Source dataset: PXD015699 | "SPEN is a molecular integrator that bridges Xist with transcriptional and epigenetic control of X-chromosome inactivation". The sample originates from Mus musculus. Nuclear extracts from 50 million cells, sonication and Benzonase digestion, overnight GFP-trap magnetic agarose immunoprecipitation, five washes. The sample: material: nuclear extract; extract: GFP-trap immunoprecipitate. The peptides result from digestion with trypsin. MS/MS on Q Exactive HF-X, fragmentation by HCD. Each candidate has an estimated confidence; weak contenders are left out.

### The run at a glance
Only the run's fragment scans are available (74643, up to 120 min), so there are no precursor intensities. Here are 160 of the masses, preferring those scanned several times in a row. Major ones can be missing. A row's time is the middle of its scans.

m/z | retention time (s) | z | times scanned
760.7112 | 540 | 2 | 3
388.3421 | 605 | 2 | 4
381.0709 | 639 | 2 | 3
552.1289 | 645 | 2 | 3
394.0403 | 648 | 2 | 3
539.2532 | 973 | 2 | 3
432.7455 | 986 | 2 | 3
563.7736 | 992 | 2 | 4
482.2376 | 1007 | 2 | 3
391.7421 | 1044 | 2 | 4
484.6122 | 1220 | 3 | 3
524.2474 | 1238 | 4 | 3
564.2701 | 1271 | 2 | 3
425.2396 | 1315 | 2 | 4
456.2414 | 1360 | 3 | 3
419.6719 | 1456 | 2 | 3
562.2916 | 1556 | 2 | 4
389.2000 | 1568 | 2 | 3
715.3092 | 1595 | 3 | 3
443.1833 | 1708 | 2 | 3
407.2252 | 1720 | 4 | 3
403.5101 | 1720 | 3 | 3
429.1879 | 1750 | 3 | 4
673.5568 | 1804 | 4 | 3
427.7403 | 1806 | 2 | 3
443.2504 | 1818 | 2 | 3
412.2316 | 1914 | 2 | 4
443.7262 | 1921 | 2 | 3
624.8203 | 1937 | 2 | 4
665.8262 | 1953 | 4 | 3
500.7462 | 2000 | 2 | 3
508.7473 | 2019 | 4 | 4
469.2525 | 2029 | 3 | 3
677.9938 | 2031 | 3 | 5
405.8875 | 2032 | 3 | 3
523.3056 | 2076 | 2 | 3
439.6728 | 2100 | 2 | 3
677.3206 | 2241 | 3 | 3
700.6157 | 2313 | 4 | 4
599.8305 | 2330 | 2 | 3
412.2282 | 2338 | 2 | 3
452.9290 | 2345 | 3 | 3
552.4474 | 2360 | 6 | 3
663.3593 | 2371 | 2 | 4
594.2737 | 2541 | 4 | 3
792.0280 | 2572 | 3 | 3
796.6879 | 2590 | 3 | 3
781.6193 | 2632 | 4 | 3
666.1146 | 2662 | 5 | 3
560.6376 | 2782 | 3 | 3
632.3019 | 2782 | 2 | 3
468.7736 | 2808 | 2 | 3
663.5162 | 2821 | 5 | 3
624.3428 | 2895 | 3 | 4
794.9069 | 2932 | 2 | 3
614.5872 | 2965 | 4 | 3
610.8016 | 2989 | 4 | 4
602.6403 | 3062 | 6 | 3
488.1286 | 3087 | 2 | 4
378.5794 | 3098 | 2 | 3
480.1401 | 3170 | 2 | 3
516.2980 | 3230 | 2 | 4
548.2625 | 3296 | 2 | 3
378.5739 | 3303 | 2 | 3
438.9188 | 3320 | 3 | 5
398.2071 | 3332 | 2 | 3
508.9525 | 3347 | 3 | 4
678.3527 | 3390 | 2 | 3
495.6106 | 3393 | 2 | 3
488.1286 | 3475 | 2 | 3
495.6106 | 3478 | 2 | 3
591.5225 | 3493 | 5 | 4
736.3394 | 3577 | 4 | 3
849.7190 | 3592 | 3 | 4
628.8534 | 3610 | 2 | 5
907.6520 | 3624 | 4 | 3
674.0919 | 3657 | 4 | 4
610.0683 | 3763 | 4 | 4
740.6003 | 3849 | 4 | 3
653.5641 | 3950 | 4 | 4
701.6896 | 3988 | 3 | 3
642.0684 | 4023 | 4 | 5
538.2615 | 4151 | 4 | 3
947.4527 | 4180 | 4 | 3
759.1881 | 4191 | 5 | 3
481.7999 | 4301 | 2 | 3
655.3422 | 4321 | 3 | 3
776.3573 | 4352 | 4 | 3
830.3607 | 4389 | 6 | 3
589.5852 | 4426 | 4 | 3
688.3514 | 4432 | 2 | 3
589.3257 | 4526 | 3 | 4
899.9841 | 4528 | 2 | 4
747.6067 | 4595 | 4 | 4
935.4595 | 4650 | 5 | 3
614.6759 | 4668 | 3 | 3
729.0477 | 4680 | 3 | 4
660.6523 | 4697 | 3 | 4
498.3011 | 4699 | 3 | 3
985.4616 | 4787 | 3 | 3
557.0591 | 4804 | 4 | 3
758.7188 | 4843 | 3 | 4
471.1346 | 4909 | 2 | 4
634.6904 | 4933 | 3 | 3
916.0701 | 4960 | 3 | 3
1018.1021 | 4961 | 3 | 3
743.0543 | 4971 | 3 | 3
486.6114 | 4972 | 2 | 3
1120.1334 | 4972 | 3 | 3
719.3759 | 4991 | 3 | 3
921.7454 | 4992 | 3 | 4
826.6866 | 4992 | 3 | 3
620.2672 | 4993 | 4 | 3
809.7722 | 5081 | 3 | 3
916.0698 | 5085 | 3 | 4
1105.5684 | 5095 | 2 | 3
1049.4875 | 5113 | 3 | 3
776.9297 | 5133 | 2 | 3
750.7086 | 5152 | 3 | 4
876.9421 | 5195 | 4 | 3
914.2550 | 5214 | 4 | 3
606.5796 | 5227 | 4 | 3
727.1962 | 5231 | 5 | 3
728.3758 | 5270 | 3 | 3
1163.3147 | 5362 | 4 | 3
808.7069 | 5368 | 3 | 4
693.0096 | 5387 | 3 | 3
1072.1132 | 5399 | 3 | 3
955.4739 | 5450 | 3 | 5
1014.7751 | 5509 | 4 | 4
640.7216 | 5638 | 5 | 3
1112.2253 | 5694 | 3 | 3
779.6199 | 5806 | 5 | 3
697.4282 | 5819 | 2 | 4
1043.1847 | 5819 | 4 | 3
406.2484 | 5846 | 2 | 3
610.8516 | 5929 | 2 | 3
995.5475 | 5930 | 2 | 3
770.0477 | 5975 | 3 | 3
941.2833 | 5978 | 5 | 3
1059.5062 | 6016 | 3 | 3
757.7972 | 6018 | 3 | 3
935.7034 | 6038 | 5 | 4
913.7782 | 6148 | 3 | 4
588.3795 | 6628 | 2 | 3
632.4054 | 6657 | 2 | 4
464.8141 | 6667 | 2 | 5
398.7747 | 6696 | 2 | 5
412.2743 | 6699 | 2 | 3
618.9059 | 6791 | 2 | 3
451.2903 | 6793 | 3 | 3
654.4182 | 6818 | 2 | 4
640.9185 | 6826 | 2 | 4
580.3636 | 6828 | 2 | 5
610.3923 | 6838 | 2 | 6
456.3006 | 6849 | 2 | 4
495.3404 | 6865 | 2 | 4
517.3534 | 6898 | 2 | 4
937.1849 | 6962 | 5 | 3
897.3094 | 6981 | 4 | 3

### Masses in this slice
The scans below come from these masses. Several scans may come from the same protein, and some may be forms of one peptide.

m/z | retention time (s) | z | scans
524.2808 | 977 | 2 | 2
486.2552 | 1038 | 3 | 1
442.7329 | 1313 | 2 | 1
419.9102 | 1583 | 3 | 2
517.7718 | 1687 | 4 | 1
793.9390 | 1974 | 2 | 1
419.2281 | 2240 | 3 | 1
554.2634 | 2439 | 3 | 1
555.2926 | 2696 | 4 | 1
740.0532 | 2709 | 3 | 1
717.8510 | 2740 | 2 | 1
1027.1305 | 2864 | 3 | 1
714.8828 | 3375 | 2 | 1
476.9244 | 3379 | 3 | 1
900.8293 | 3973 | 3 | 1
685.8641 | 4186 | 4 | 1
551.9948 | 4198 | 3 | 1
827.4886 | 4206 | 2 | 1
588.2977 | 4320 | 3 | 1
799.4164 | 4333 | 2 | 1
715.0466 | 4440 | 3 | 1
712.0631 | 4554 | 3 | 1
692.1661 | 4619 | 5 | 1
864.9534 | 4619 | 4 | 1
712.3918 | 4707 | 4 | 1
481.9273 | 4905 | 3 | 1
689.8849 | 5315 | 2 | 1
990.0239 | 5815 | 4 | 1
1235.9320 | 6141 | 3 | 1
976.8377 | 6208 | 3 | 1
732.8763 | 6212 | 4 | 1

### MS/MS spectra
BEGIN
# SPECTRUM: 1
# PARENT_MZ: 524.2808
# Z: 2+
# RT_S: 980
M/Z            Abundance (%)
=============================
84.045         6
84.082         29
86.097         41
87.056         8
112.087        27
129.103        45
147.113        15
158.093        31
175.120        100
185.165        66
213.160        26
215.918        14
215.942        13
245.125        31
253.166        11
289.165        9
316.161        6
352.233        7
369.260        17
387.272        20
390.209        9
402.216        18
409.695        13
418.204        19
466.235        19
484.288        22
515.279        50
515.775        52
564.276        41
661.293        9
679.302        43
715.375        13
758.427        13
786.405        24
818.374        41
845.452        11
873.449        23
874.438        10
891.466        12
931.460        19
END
Proposed peptide: VLRDSSGASR [0.99]
Peak annotations: 175.120 y1+ | 390.209 y4+ | 564.276 y6+ | 679.302 y7+ | 418.204 y8++ | 213.160 b2+ | 369.260 b3+ | 484.288 b4+ | 715.375 b7+ | 786.405 b8+ | 873.449 b9+ | 158.093 y1-NH3+ | 245.125 y2-NH3+ | 316.161 y3-NH3+ | 661.293 y7-H2O+ | 818.374 y8-NH3+ | 409.695 y8-NH3++ | 931.460 y9-NH3+ | 466.235 y9-NH3++ | 352.233 b3-NH3+ | 185.165 a2+ | 845.452 a9+ | 515.279 precursor-H2O++ | 515.775 precursor-NH3++ | 86.097 imm(L/I) | 112.087 imm(R-NH3)

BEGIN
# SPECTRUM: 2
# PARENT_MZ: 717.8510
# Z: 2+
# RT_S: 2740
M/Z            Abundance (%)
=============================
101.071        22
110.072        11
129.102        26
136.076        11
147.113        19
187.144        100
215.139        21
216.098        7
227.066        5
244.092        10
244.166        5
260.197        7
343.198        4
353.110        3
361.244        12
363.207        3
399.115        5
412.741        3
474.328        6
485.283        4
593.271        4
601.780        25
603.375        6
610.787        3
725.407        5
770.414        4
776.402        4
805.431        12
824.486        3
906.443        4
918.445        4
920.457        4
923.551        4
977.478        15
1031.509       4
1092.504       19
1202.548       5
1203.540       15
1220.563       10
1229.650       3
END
Proposed peptide: TIQDGDSDELTIK [0.99]
Peak annotations: 147.113 y1+ | 260.197 y2+ | 361.244 y3+ | 474.328 y4+ | 603.375 y5+ | 805.431 y7+ | 920.457 y8+ | 977.478 y9+ | 1092.504 y10+ | 1220.563 y11+ | 610.787 y11++ | 215.139 b2+ | 343.198 b3+ | 129.102 y1-H2O+ | 1202.548 y11-H2O+ | 1203.540 y11-NH3+ | 601.780 y11-H2O++ | 187.144 a2+ | 216.098 internal QD-CO | 244.092 internal QD | 101.071 imm(Q)

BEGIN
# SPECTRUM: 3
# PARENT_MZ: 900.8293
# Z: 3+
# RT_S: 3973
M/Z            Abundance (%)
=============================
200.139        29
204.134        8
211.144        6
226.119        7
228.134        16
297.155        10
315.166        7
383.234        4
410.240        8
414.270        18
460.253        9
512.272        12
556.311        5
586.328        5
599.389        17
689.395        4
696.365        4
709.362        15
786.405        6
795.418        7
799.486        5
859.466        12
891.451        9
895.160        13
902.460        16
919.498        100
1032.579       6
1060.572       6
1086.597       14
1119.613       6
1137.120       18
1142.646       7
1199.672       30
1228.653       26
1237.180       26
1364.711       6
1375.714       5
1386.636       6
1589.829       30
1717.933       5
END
Proposed peptide: QVSITGQLGVKPQTGSSIPLTATNFR [0.90]
Peak annotations: 709.362 y6+ | 919.498 y8+ | 460.253 y8++ | 1032.579 y9+ | 1119.613 y10+ | 1364.711 y13+ | 1589.829 y15+ | 795.418 y15++ | 1717.933 y16+ | 859.466 y16++ | 1086.597 y21++ | 1137.120 y22++ | 1237.180 y24++ | 228.134 b2+ | 315.166 b3+ | 586.328 b6+ | 902.460 y8-NH3+ | 786.405 y15-H2O++ | 1228.653 y24-NH3++ | 297.155 b3-H2O+ | 410.240 b4-H2O+ | 512.272 b5-NH3+ | 696.365 b7-H2O+ | 200.139 a2+ | 895.160 precursor-NH3+++ | 211.144 internal IP | 226.119 internal PQ

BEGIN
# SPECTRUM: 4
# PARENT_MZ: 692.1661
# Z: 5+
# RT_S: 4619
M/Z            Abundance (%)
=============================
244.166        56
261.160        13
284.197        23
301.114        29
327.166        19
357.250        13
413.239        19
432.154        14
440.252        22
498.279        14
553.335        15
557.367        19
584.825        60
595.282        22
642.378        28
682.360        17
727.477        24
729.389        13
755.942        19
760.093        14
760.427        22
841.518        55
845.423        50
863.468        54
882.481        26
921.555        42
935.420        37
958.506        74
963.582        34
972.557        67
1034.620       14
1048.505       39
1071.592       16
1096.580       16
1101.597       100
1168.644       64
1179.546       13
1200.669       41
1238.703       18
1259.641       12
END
Proposed peptide: SQIHEPENLMPTQIIPGKALYDVGDIVHSVR [0.90]
Peak annotations: 498.279 y4+ | 413.239 y7++ | 882.481 y8+ | 1096.580 y10+ | 1259.641 y11+ | 863.468 y16++ | 760.093 y21+++ | 595.282 b5+ | 935.420 b8+ | 1048.505 b9+ | 1179.546 b10+ | 327.166 internal PTQ | 440.252 internal PTQI | 553.335 internal PTQII | 760.427 y21+++ isotope
Probably co-isolated: ALVEMNGISLLPK [z=2] - 244.166 y2+ | 284.197 b3+ | 357.250 y3+ | 557.367 y5+ | 727.477 y7+ | 841.518 y8+ | 972.557 y9+ | 1101.597 y10+ | 1200.669 y11+

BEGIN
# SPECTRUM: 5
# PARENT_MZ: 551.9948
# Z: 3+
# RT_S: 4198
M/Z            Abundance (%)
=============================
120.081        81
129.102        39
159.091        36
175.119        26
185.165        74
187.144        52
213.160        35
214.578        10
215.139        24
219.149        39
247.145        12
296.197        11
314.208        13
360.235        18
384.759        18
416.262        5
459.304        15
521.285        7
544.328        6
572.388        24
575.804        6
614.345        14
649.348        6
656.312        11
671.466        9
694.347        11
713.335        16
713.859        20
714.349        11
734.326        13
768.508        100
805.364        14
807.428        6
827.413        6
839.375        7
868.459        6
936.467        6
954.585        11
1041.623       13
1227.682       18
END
Proposed peptide: VLTLGESWPVLVGKR [0.99]
Peak annotations: 175.119 y1+ | 360.235 y3+ | 459.304 y4+ | 572.388 y5+ | 768.508 y7+ | 384.759 y7++ | 954.585 y8+ | 1041.623 y9+ | 1227.682 y11+ | 614.345 y11++ | 213.160 b2+ | 314.208 b3+ | 296.197 b3-H2O+ | 868.459 b8-H2O+ | 185.165 a2+ | 187.144 internal LT-CO | 215.139 internal LT | 159.091 imm(W)

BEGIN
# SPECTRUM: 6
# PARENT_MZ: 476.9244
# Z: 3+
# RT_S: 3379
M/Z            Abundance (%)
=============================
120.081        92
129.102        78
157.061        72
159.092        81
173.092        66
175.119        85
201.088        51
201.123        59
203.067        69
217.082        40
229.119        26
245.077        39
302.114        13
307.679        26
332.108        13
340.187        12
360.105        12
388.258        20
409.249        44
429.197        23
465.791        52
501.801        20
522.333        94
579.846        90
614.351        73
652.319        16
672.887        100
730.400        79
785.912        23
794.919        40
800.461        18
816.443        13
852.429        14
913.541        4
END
Proposed peptide: AELDIATTPELQK [0.90]
Peak annotations: 388.258 y3+ | 614.351 y5+ | 307.679 y5++ | 816.443 y7+ | 201.088 b2+ | 429.197 b4+ | 129.102 y1-H2O+ | 173.092 a2+

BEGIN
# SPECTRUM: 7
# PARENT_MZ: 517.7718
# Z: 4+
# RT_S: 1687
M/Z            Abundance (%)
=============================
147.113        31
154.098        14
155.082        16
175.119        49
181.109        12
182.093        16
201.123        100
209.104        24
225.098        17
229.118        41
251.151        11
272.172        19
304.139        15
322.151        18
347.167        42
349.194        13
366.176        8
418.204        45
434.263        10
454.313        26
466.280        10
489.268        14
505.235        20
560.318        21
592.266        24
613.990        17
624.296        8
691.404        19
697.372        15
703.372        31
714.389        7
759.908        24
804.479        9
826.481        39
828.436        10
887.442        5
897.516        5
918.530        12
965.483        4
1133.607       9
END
Proposed peptide: VEPSHLGSQSQNLKETSVK [0.99]
Peak annotations: 147.113 y1+ | 434.263 y4+ | 691.404 y6+ | 804.479 y7+ | 918.530 y8+ | 1133.607 y10+ | 703.372 y13++ | 759.908 y14++ | 828.436 y15++ | 613.990 y17+++ | 229.118 b2+ | 624.296 b12-NH3++ | 201.123 a2+ | 304.139 internal PSH-H2O | 322.151 internal PSH

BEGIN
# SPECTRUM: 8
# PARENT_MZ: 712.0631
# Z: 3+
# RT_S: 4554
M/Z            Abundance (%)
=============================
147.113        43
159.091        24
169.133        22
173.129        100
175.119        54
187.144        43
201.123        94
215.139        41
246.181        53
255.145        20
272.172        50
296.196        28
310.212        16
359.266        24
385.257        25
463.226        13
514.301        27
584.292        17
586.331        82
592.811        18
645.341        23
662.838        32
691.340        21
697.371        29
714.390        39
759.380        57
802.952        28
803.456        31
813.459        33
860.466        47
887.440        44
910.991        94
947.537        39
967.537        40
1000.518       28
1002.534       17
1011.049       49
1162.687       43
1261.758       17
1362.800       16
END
Proposed peptide: LSLTDNQTVSKEFQALIVK [0.99]
Peak annotations: 147.113 y1+ | 246.181 y2+ | 359.266 y3+ | 1162.687 y10+ | 1261.758 y11+ | 1362.800 y12+ | 802.952 y14++ | 860.466 y15++ | 910.991 y16++ | 967.537 y17++ | 1011.049 y18++ | 201.123 b2+ | 1002.534 y18-NH3++ | 296.196 b3-H2O+ | 173.129 a2+ | 187.144 internal LT-CO | 215.139 internal LT | 803.456 y14++ isotope

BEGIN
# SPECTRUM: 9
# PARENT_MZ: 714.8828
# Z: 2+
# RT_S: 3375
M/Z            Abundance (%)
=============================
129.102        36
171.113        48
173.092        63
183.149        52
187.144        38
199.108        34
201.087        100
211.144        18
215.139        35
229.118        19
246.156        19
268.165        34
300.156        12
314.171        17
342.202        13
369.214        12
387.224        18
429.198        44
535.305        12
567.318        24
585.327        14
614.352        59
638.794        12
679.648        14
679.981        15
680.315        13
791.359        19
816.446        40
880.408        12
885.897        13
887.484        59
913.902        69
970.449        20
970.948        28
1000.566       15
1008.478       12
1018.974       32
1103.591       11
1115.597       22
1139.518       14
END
Same neutral mass as scan 6, in a different charge state and at about the same time. Shared peaks include that scan's b2+, b4+, y5+ and y7+.
Proposed peptide: AELDIATTPELQK [0.99]
Peak annotations: 614.352 y5+ | 816.446 y7+ | 887.484 y8+ | 1000.566 y9+ | 1115.597 y10+ | 201.087 b2+ | 314.171 b3+ | 429.198 b4+ | 129.102 y1-H2O+ | 173.092 a2+ | 300.156 internal DIA | 342.202 internal LDI | 387.224 internal IATT

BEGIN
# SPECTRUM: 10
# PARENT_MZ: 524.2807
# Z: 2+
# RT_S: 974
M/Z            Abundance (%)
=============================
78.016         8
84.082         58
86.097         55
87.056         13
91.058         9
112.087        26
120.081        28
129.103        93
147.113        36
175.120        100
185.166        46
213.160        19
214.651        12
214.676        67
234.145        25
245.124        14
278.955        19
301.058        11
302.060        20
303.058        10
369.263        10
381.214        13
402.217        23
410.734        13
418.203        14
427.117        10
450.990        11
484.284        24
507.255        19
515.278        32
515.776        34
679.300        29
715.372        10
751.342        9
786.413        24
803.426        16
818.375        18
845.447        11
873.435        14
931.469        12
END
The same precursor as scan 1 and at about the same time. Recurring here: that scan's b3+, b4+, b7+, b8+, b9+, y1+, y7+ and y8++.
Proposed peptide: VLRDSSGASR [0.99]
Peak annotations: 175.120 y1+ | 679.300 y7+ | 418.203 y8++ | 213.160 b2+ | 369.263 b3+ | 484.284 b4+ | 715.372 b7+ | 786.413 b8+ | 873.435 b9+ | 245.124 y2-NH3+ | 818.375 y8-NH3+ | 931.469 y9-NH3+ | 185.166 a2+ | 845.447 a9+ | 515.278 precursor-H2O++ | 515.776 precursor-NH3++ | 86.097 imm(L/I) | 112.087 imm(R-NH3)

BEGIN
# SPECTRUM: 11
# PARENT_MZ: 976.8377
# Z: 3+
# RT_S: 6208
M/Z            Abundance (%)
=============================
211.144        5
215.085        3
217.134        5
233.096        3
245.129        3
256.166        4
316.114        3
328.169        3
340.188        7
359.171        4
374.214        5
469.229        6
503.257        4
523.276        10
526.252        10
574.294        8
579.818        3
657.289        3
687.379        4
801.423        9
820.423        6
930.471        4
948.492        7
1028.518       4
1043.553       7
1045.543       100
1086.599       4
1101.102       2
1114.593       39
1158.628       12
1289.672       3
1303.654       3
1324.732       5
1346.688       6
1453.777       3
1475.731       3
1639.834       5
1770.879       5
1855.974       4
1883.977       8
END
Proposed peptide: MTLADIERIAPLEEGMLPFNLAEAQR [0.99]
Peak annotations: 374.214 y3+ | 503.257 y4+ | 574.294 y5+ | 687.379 y6+ | 801.423 y7+ | 948.492 y8+ | 1045.543 y9+ | 523.276 y9++ | 1158.628 y10+ | 579.818 y10++ | 1289.672 y11+ | 1346.688 y12+ | 1475.731 y13+ | 233.096 b2+ | 930.471 b8+ | 1043.553 b9+ | 1114.593 b10+ | 1324.732 b12+ | 1453.777 b13+ | 1639.834 b15+ | 820.423 b15++ | 1770.879 b16+ | 1883.977 b17+ | 1028.518 y9-NH3+ | 215.085 b2-H2O+ | 328.169 b3-H2O+ | 1086.599 a10+ | 1855.974 a17+ | 211.144 internal PL | 217.134 internal PF-CO | 245.129 internal PF | 316.114 internal EEG | 340.188 internal PLE | 359.171 internal PFN | 469.229 internal PLEE | 526.252 internal PLEEG | 657.289 internal PLEEGM

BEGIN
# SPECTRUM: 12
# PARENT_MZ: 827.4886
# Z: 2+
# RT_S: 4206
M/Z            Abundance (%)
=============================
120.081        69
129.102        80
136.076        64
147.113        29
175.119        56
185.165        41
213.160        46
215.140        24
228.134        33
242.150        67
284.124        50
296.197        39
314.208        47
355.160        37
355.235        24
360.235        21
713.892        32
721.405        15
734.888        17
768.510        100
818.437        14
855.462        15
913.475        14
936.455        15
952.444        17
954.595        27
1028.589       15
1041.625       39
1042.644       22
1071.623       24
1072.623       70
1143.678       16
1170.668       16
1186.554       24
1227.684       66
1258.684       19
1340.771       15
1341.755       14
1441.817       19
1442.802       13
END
Same neutral mass as scan 5, in a different charge state and at about the same time. Recurring here: scan 5's b2+, b3+, y1+, y3+, y7+, y8+, y9+ and y11+.
Proposed peptide: VLTLGESWPVLVGKR [0.99]
Peak annotations: 175.119 y1+ | 360.235 y3+ | 768.510 y7+ | 954.595 y8+ | 1041.625 y9+ | 1170.668 y10+ | 1227.684 y11+ | 1340.771 y12+ | 1441.817 y13+ | 213.160 b2+ | 314.208 b3+ | 296.197 b3-H2O+ | 185.165 a2+ | 215.140 internal LT

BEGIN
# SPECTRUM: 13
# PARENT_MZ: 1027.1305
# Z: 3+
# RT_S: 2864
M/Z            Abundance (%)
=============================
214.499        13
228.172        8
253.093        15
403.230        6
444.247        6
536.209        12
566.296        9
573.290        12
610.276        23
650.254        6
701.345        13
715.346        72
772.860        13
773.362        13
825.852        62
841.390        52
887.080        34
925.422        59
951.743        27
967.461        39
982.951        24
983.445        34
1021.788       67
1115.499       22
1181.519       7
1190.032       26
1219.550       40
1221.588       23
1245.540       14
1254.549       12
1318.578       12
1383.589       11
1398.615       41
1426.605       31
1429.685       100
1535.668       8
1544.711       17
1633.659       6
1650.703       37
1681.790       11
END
Proposed peptide: KVSEEQGQDNPADHDPIHDQSWYLDR [0.90]
Peak annotations: 403.230 y3+ | 566.296 y4+ | 967.461 y7+ | 1219.550 y9+ | 610.276 y9++ | 1429.685 y11+ | 715.346 y11++ | 1544.711 y12+ | 772.860 y12++ | 1681.790 y13+ | 841.390 y13++ | 982.951 y16++ | 1190.032 y20++ | 1318.578 y22++ | 1426.605 y24++ | 228.172 b2+ | 444.247 b4+ | 573.290 b5+ | 701.345 b6+ | 1115.499 b10+ | 1398.615 b13+ | 1535.668 b14+ | 1650.703 b15+ | 825.852 b15++ | 925.422 y15-H2O++ | 1181.519 y20-NH3++ | 1245.540 y21-NH3++ | 983.445 b9-H2O+ | 1633.659 b15-NH3+ | 253.093 internal DH | 536.209 internal PADHD | 773.362 y12++ isotope

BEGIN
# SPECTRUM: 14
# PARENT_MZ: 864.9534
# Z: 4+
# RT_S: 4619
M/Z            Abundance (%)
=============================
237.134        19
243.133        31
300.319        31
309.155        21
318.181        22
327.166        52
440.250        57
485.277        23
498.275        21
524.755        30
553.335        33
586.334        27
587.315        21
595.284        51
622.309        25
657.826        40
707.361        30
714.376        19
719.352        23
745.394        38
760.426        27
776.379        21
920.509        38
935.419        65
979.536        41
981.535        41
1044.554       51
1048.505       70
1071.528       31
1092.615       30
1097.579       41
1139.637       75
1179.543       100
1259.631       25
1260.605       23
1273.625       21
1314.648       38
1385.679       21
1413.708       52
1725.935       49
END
Same neutral mass as scan 4, at another charge and at about the same time. Recurring here: that scan's b5+, b8+, b9+, b10+, y4+ and y11+.
Proposed peptide: SQIHEPENLMPTQIIPGKALYDVGDIVHSVR [0.90]
Peak annotations: 498.275 y4+ | 981.535 y9+ | 1259.631 y11+ | 1725.935 y16+ | 1139.637 y21++ | 595.284 b5+ | 935.419 b8+ | 1048.505 b9+ | 524.755 b9++ | 1179.543 b10+ | 309.155 internal PTQ-H2O | 327.166 internal PTQ | 440.250 internal PTQI | 553.335 internal PTQII

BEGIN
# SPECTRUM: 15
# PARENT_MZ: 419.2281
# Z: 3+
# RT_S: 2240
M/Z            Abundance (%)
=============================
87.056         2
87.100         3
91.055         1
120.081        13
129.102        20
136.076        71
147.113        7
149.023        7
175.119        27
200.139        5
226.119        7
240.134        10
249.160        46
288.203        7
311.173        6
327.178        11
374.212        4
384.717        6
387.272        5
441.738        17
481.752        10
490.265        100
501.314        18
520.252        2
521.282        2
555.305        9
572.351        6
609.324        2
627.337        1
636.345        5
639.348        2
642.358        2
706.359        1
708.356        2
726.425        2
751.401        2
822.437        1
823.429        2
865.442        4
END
Proposed peptide: YIPNGRPWPR [0.99]
Peak annotations: 175.119 y1+ | 555.305 y4+ | 384.717 y6++ | 441.738 y7++ | 490.265 y8++ | 327.178 y8+++ | 374.212 b3+ | 751.401 y6-NH3+ | 865.442 y7-NH3+ | 481.752 y8-NH3++ | 249.160 a2+ | 708.356 internal PNGRPW | 87.056 imm(N) | 136.076 imm(Y)

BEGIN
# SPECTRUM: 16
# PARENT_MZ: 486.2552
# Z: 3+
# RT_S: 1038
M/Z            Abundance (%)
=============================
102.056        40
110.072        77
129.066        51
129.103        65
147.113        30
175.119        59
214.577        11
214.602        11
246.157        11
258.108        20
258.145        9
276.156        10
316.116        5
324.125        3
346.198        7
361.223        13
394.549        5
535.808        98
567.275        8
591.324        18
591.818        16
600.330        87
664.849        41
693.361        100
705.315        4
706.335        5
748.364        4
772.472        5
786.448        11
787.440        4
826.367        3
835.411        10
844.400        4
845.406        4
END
Proposed peptide: AGEEGARPAKESVR [0.99]
Peak annotations: 175.119 y1+ | 361.223 y3+ | 786.448 y7+ | 535.808 y10++ | 600.330 y11++ | 664.849 y12++ | 693.361 y13++ | 129.066 b2+ | 258.108 b3+ | 591.324 y11-H2O++ | 591.818 y11-NH3++ | 258.145 internal KE | 316.116 internal GEE | 102.056 imm(E)

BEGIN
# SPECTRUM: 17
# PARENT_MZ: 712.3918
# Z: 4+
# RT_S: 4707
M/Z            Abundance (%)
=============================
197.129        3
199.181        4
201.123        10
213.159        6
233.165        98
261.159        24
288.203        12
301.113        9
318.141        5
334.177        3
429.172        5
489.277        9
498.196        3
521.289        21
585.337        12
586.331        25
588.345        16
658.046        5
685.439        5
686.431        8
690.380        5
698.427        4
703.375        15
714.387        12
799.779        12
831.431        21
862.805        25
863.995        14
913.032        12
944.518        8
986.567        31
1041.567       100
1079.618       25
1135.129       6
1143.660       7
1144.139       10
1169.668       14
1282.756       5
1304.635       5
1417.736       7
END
Proposed peptide: FLGDQQSVFVSKDLLKPIQDVNSLR [0.99]
Peak annotations: 288.203 y2+ | 489.277 y4+ | 588.345 y5+ | 703.375 y6+ | 831.431 y7+ | 944.518 y8+ | 1041.567 y9+ | 521.289 y9++ | 1169.668 y10+ | 585.337 y10++ | 1282.756 y11+ | 698.427 y12++ | 913.032 y16++ | 986.567 y17++ | 658.046 y17+++ | 1079.618 y19++ | 1143.660 y20++ | 862.805 y23+++ | 261.159 b2+ | 1135.129 y20-NH3++ | 233.165 a2+ | 201.123 internal SL | 301.113 internal GDQ | 334.177 internal SVF | 429.172 internal GDQQ

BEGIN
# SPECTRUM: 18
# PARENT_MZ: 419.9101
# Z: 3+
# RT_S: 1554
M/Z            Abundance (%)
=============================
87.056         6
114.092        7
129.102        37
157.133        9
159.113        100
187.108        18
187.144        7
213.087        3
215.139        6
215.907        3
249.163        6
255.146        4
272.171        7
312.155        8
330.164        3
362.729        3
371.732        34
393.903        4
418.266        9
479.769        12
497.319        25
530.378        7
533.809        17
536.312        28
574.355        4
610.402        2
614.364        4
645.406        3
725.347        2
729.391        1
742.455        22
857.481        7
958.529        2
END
Proposed peptide: SVLTDPDKVRK [0.99]
Peak annotations: 530.378 y4+ | 645.406 y5+ | 742.455 y6+ | 371.732 y6++ | 857.481 y7+ | 958.529 y8+ | 479.769 y8++ | 536.312 y9++ | 187.108 b2+ | 129.102 y1-H2O+ | 362.729 y6-H2O++ | 159.113 a2+ | 187.144 internal LT-CO | 213.087 internal DP | 215.139 internal LT | 312.155 internal LTD-H2O | 330.164 internal LTD

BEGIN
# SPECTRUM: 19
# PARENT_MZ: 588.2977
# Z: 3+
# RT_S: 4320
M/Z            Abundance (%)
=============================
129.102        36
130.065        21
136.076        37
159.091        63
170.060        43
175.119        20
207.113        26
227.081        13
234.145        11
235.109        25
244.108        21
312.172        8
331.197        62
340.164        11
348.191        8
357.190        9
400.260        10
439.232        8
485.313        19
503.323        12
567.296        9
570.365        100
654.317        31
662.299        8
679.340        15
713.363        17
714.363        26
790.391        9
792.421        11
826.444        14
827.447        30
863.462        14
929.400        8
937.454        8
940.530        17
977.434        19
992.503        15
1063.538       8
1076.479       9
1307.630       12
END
Proposed peptide: WGLVPSWFKESDPSK [0.99]
Peak annotations: 234.145 y2+ | 331.197 y3+ | 662.299 y6+ | 790.391 y7+ | 937.454 y8+ | 1307.630 y11+ | 654.317 y11++ | 244.108 b2+ | 357.190 b3+ | 129.102 y1-H2O+ | 159.091 imm(W)

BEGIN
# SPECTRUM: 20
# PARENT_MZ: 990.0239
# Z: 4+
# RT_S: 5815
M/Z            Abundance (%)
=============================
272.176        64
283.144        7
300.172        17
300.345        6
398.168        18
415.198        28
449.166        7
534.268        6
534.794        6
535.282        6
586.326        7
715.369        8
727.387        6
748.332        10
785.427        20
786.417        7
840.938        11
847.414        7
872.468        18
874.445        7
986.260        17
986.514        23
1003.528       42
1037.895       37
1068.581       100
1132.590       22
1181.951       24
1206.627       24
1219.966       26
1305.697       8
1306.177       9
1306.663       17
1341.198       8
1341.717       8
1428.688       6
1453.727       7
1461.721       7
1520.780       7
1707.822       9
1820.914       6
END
Proposed peptide: WLDFGEVATQEALKLIHPIDNITFHPVSPVVNNSR [0.90]
Peak annotations: 785.427 y7+ | 872.468 y8+ | 1068.581 y10+ | 534.794 y10++ | 1453.727 y13+ | 727.387 y13++ | 840.938 y15++ | 1003.528 y18++ | 1132.590 y31+++ | 1219.966 y33+++ | 300.172 b2+ | 415.198 b3+ | 748.332 b6+ | 847.414 b7+ | 1820.914 y33-NH3++ | 272.176 a2+ | 449.166 internal DFGE

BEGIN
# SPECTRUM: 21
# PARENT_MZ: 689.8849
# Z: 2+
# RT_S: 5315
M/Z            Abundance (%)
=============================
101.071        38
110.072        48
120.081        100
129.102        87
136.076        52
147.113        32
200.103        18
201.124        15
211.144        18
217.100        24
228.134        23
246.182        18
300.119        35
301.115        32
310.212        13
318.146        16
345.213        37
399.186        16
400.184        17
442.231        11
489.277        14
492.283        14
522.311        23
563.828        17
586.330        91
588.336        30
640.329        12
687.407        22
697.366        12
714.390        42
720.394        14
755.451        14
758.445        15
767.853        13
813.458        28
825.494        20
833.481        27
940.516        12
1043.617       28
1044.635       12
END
Proposed peptide: FSTPILDLFPTK [0.99]
Peak annotations: 147.113 y1+ | 345.213 y3+ | 492.283 y4+ | 720.394 y6+ | 833.481 y7+ | 1043.617 y9+ | 522.311 y9++ | 129.102 y1-H2O+ | 588.336 y5-NH3+ | 563.828 y10-H2O++ | 217.100 b2-H2O+ | 318.146 b3-H2O+ | 120.081 imm(F)

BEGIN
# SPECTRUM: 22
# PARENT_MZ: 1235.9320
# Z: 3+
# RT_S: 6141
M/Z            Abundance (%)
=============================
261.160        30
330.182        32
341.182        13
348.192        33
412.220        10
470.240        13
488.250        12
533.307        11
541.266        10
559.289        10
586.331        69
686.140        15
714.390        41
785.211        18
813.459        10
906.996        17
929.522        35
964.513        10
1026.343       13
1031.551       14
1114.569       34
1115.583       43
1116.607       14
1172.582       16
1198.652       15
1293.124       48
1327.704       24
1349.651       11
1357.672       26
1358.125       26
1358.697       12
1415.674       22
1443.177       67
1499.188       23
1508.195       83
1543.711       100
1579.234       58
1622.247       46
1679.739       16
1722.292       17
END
Proposed peptide: FLSLSAAEGNEGGQDNWDLERVAEWPWLSGTIR picked at isotope +2 [0.85]; or FLSLSAAEGN(deam)EGGQDNWDLERVAEWPWLSGTIR picked at isotope +1 [0.05]
Deamidation and a 13C precursor both add about 1 Da.
Peak annotations under the best match: 533.307 y5+ | 929.522 y8+ | 1115.583 y9+ | 906.996 y15++ | 964.513 y16++ | 1114.569 y18++ | 1293.124 y22++ | 1357.672 y23++ | 1443.177 y25++ | 1622.247 y29++ | 1722.292 y31++ | 261.160 b2+ | 348.192 b3+ | 1499.188 y26-NH3++ | 330.182 b3-H2O+

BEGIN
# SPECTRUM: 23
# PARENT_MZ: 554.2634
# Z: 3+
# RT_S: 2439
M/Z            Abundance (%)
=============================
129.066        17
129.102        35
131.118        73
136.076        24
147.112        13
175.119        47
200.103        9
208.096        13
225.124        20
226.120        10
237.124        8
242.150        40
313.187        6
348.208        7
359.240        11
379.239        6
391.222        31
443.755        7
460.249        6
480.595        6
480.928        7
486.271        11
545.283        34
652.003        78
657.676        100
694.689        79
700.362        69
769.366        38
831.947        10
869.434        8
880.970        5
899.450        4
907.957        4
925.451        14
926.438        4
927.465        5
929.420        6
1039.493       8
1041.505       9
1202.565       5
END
Proposed peptide: AGQTTYNGVTDCFRK [0.90]
Peak annotations: 147.112 y1+ | 769.366 y6+ | 925.451 y8+ | 1039.493 y9+ | 1202.565 y10+ | 129.066 b2+ | 129.102 y1-H2O+ | 136.076 imm(Y)

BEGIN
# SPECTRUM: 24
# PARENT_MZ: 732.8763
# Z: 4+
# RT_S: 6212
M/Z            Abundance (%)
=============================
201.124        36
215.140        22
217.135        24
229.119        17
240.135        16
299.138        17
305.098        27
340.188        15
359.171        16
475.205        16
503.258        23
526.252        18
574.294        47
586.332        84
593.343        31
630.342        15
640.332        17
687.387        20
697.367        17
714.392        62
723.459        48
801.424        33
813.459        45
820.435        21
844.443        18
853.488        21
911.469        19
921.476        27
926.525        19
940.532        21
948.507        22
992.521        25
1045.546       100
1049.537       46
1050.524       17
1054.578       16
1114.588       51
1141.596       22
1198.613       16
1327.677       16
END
Same neutral mass as scan 11, at another charge and at about the same time. Shared peaks include scan 11's b10+, b15++, y4+, y5+, y6+, y7+, y8+ and y9+.
Proposed peptide: MTLADIERIAPLEEGMLPFNLAEAQR [0.90]
Peak annotations: 503.258 y4+ | 574.294 y5+ | 687.387 y6+ | 801.424 y7+ | 948.507 y8+ | 1045.546 y9+ | 1114.588 b10+ | 820.435 b15++ | 1141.596 y10-NH3+ | 340.188 internal PLE | 359.171 internal PFN | 526.252 internal PLEEG

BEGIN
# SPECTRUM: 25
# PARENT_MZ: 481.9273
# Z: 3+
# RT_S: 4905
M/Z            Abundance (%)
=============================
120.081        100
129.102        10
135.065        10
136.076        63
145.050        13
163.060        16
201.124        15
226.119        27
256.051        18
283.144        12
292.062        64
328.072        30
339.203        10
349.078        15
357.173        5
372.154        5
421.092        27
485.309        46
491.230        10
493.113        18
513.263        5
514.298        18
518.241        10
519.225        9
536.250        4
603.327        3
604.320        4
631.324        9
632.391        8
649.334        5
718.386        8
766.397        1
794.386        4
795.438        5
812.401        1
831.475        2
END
Proposed peptide: QPYFIYFPQIK [0.99]
Peak annotations: 485.309 y4+ | 795.438 y6+ | 226.119 b2+ | 536.250 b4+ | 649.334 b5+ | 812.401 b6+ | 129.102 y1-H2O+ | 372.154 b3-NH3+ | 518.241 b4-H2O+ | 519.225 b4-NH3+ | 631.324 b5-H2O+ | 794.386 b6-H2O+ | 339.203 internal PQI | 120.081 imm(F) | 136.076 imm(Y)

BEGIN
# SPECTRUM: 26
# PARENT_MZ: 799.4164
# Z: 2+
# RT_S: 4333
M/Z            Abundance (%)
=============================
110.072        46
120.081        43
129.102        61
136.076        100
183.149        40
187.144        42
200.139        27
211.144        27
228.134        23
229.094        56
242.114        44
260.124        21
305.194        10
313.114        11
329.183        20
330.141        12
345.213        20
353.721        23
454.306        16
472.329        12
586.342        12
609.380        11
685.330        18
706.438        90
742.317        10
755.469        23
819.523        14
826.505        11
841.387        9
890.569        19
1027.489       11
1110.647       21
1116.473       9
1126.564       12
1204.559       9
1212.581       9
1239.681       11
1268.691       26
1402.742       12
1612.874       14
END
Proposed peptide: NNTPECLAPADLLVK [0.90]
Peak annotations: 755.469 y7+ | 826.505 y8+ | 1268.691 y12+ | 229.094 b2+ | 330.141 b3+ | 129.102 y1-H2O+ | 313.114 b3-NH3+

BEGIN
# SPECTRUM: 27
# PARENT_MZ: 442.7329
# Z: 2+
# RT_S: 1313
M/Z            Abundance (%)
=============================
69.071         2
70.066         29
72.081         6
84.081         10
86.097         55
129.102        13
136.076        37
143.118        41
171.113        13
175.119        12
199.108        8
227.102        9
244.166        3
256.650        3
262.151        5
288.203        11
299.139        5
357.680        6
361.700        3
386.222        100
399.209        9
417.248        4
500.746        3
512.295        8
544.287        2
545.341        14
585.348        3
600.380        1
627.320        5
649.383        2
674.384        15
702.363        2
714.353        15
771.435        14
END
Proposed peptide: GLSDIHSR [0.99]
Peak annotations: 175.119 y1+ | 262.151 y2+ | 399.209 y3+ | 512.295 y4+ | 256.650 y4++ | 627.320 y5+ | 714.353 y6+ | 357.680 y6++ | 171.113 b2+ | 143.118 a2+ | 86.097 imm(L/I)
Probably co-isolated: IPEKELR [z=2] - 288.203 y2+ | 417.248 y3+ | 545.341 y4+ | 674.384 y5+ | 771.435 y6+

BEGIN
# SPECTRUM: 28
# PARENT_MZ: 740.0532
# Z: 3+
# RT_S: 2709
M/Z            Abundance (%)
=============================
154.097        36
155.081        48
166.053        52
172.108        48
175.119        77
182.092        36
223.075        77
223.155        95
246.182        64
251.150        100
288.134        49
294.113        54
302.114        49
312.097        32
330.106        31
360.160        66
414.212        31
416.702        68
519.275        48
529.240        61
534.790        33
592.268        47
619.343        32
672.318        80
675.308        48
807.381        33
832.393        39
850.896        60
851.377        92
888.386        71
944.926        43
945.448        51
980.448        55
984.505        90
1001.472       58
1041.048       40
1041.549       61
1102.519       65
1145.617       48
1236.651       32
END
Proposed peptide: HLDESHLLQGDKNLVGSEVK [0.90]
Peak annotations: 246.182 y2+ | 519.275 y5+ | 1145.617 y11+ | 984.505 y18++ | 1041.048 y19++ | 251.150 b2+ | 360.160 b6++ | 832.393 b7+ | 416.702 b7++ | 223.155 a2+ | 1041.549 y19++ isotope

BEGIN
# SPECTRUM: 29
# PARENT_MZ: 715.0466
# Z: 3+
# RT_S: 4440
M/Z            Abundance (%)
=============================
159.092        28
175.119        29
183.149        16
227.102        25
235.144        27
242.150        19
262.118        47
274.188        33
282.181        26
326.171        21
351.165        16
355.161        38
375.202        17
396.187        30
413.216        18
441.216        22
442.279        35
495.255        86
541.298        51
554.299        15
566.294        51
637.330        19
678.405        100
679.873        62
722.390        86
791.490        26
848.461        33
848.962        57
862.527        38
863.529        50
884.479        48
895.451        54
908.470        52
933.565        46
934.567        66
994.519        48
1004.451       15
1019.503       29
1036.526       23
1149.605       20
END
Proposed peptide: KSPEVPEQVIQWPAIMYK [0.90]
Peak annotations: 441.216 y3+ | 554.299 y4+ | 722.390 y6+ | 908.470 y7+ | 1036.526 y8+ | 1149.605 y9+ | 541.298 b5+ | 895.451 b8+ | 994.519 b9+ | 1019.503 y8-NH3+ | 282.181 internal PAI | 326.171 internal PEV | 355.161 internal PEQ | 159.092 imm(W)

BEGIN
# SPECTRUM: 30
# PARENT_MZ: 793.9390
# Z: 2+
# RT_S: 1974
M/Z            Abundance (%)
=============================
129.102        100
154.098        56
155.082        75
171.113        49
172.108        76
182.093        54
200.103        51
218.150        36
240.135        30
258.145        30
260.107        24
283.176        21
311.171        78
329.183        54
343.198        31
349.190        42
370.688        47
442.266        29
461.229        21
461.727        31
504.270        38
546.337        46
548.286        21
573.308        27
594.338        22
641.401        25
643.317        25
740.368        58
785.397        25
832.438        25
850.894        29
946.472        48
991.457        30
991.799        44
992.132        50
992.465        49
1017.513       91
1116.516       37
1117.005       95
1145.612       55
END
Proposed peptide: AVSALKANGVQAQMAK [0.99]
Peak annotations: 218.150 y2+ | 349.190 y3+ | 548.286 y5+ | 832.438 y8+ | 946.472 y9+ | 1017.513 y10+ | 1145.612 y11+ | 573.308 y11++ | 171.113 b2+ | 258.145 b3+ | 329.183 b4+ | 442.266 b5+ | 641.401 b7+ | 129.102 y1-H2O+ | 240.135 b3-H2O+ | 311.171 b4-H2O+

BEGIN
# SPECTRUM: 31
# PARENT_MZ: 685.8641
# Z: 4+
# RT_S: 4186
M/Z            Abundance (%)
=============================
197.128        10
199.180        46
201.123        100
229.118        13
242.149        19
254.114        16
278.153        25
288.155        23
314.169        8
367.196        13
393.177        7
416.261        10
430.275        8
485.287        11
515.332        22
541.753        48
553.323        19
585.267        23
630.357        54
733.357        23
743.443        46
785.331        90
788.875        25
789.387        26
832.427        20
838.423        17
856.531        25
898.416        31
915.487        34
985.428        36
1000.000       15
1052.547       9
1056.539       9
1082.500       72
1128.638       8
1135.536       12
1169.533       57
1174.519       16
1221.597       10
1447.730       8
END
Proposed peptide: DSNFRLVSSEQALKELGLAEHQLR [0.90]
Peak annotations: 416.261 y3+ | 553.323 y4+ | 733.357 b6+ | 832.427 b7+ | 1135.536 b10+ | 1447.730 b13+
Probably co-isolated: SISPSIFGGMDMK [z=2] - 201.123 b2+ | 278.153 y2+ | 288.155 b3+ | 393.177 y3+ | 785.331 y7+ | 898.416 y8+ | 1082.500 y10+ | 1169.533 y11+

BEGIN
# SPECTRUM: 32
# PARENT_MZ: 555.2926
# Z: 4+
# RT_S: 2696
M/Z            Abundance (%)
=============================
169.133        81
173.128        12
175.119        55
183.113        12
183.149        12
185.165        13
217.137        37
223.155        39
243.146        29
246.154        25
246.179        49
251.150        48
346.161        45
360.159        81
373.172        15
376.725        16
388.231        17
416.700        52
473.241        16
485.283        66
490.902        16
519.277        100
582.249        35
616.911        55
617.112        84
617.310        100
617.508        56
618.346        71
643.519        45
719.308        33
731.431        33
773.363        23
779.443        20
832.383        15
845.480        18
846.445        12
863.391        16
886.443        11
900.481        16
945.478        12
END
Same neutral mass as scan 28, in a different charge state and at about the same time. Recurring here: that scan's b2+, b6++, b7+, b7++, y2+ and y5+.
Proposed peptide: HLDESHLLQGDKNLVGSEVK [0.99]
Peak annotations: 246.179 y2+ | 519.277 y5+ | 618.346 y6+ | 731.431 y7+ | 845.480 y8+ | 251.150 b2+ | 582.249 b5+ | 719.308 b6+ | 360.159 b6++ | 832.383 b7+ | 416.700 b7++ | 945.478 b8+ | 473.241 b8++ | 223.155 a2+ | 243.146 internal KN | 373.172 internal VGSE

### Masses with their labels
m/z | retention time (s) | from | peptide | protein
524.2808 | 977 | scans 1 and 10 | VLRDSSGASR | Rbms1
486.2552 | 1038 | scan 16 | AGEEGARPAKESVR | Fbrs
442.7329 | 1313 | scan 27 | GLSDIHSR | Hmces
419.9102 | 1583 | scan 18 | SVLTDPDKVRK | Kdm3a
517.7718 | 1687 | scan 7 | VEPSHLGSQSQNLKETSVK | Kdm3a
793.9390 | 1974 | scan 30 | AVSALKANGVQAQMAK | Rbms1
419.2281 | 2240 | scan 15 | YIPNGRPWPR | Rbms1
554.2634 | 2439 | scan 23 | AGQTTYNGVTDCFRK | Slc25a13
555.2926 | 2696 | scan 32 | HLDESHLLQGDKNLVGSEVK | Kdm3a
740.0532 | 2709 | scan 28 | HLDESHLLQGDKNLVGSEVK | Kdm3a
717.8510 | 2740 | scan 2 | TIQDGDSDELTIK | Kdm3a
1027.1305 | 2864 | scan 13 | KVSEEQGQDNPADHDPIHDQSWYLDR | Kdm3a
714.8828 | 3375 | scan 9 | AELDIATTPELQK | Kdm3a
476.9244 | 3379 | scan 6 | AELDIATTPELQK | Kdm3a
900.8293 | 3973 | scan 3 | QVSITGQLGVKPQTGSSIPLTATNFR | Nfrkb
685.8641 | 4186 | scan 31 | DSNFRLVSSEQALKELGLAEHQLR | Ints11
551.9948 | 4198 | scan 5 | VLTLGESWPVLVGKR | Kdm3a
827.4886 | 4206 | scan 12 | VLTLGESWPVLVGKR | Kdm3a
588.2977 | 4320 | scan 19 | WGLVPSWFKESDPSK | Hmces
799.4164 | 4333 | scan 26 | NNTPECLAPADLLVK | Hmces
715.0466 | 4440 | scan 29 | KSPEVPEQVIQWPAIMYK | Kdm3a
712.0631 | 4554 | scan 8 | LSLTDNQTVSKEFQALIVK | Kdm3a
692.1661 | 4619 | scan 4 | SQIHEPENLMPTQIIPGKALYDVGDIVHSVR | Kdm3a
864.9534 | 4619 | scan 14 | SQIHEPENLMPTQIIPGKALYDVGDIVHSVR | Kdm3a
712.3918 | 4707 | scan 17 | FLGDQQSVFVSKDLLKPIQDVNSLR | Kdm3a
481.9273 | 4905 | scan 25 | QPYFIYFPQIK | Hmces
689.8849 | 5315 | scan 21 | FSTPILDLFPTK | Rlf
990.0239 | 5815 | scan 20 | WLDFGEVATQEALKLIHPIDNITFHPVSPVVNNSR | Hmces
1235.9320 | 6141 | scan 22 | FLSLSAAEGNEGGQDNWDLERVAEWPWLSGTIR picked at isotope +2 | Kdm3a
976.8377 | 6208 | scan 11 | MTLADIERIAPLEEGMLPFNLAEAQR | Slc25a13
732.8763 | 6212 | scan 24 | MTLADIERIAPLEEGMLPFNLAEAQR | Slc25a13

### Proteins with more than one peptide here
- Scans 1, 10, 15 and 30: 3 peptides of RNA-binding motif, single-stranded-interacting protein 1 (Rbms1, Q91W59). These scans cover residues 119-134, 172-181 and 237-246 of its 403 residues.
- Scans 2, 4, 5, 6, 7, 8, 9, 12, 13, 14, 17, 18, 22, 28, 29 and 32: 12 peptides of Lysine-specific demethylase 3A (Kdm3a, Q6PCM1). These scans cover residues 2-49, 100-117, 133-196, 427-439, 472-490, 512-522, 712-742, 1151-1163 and 1193-1218 of its 1323 residues.
- Scans 11, 23 and 24: 2 peptides of Electrogenic aspartate/glutamate antiporter SLC25A13, mitochondrial (Slc25a13, Q9QXX4). These scans cover residues 285-310 and 555-569 of its 676 residues.
- Scans 19, 20, 25, 26 and 27: 5 peptides of Abasic site processing protein HMCES (Hmces, Q8R1M0). These scans cover residues 75-89, 138-148, 204-211 and 225-274 of its 353 residues.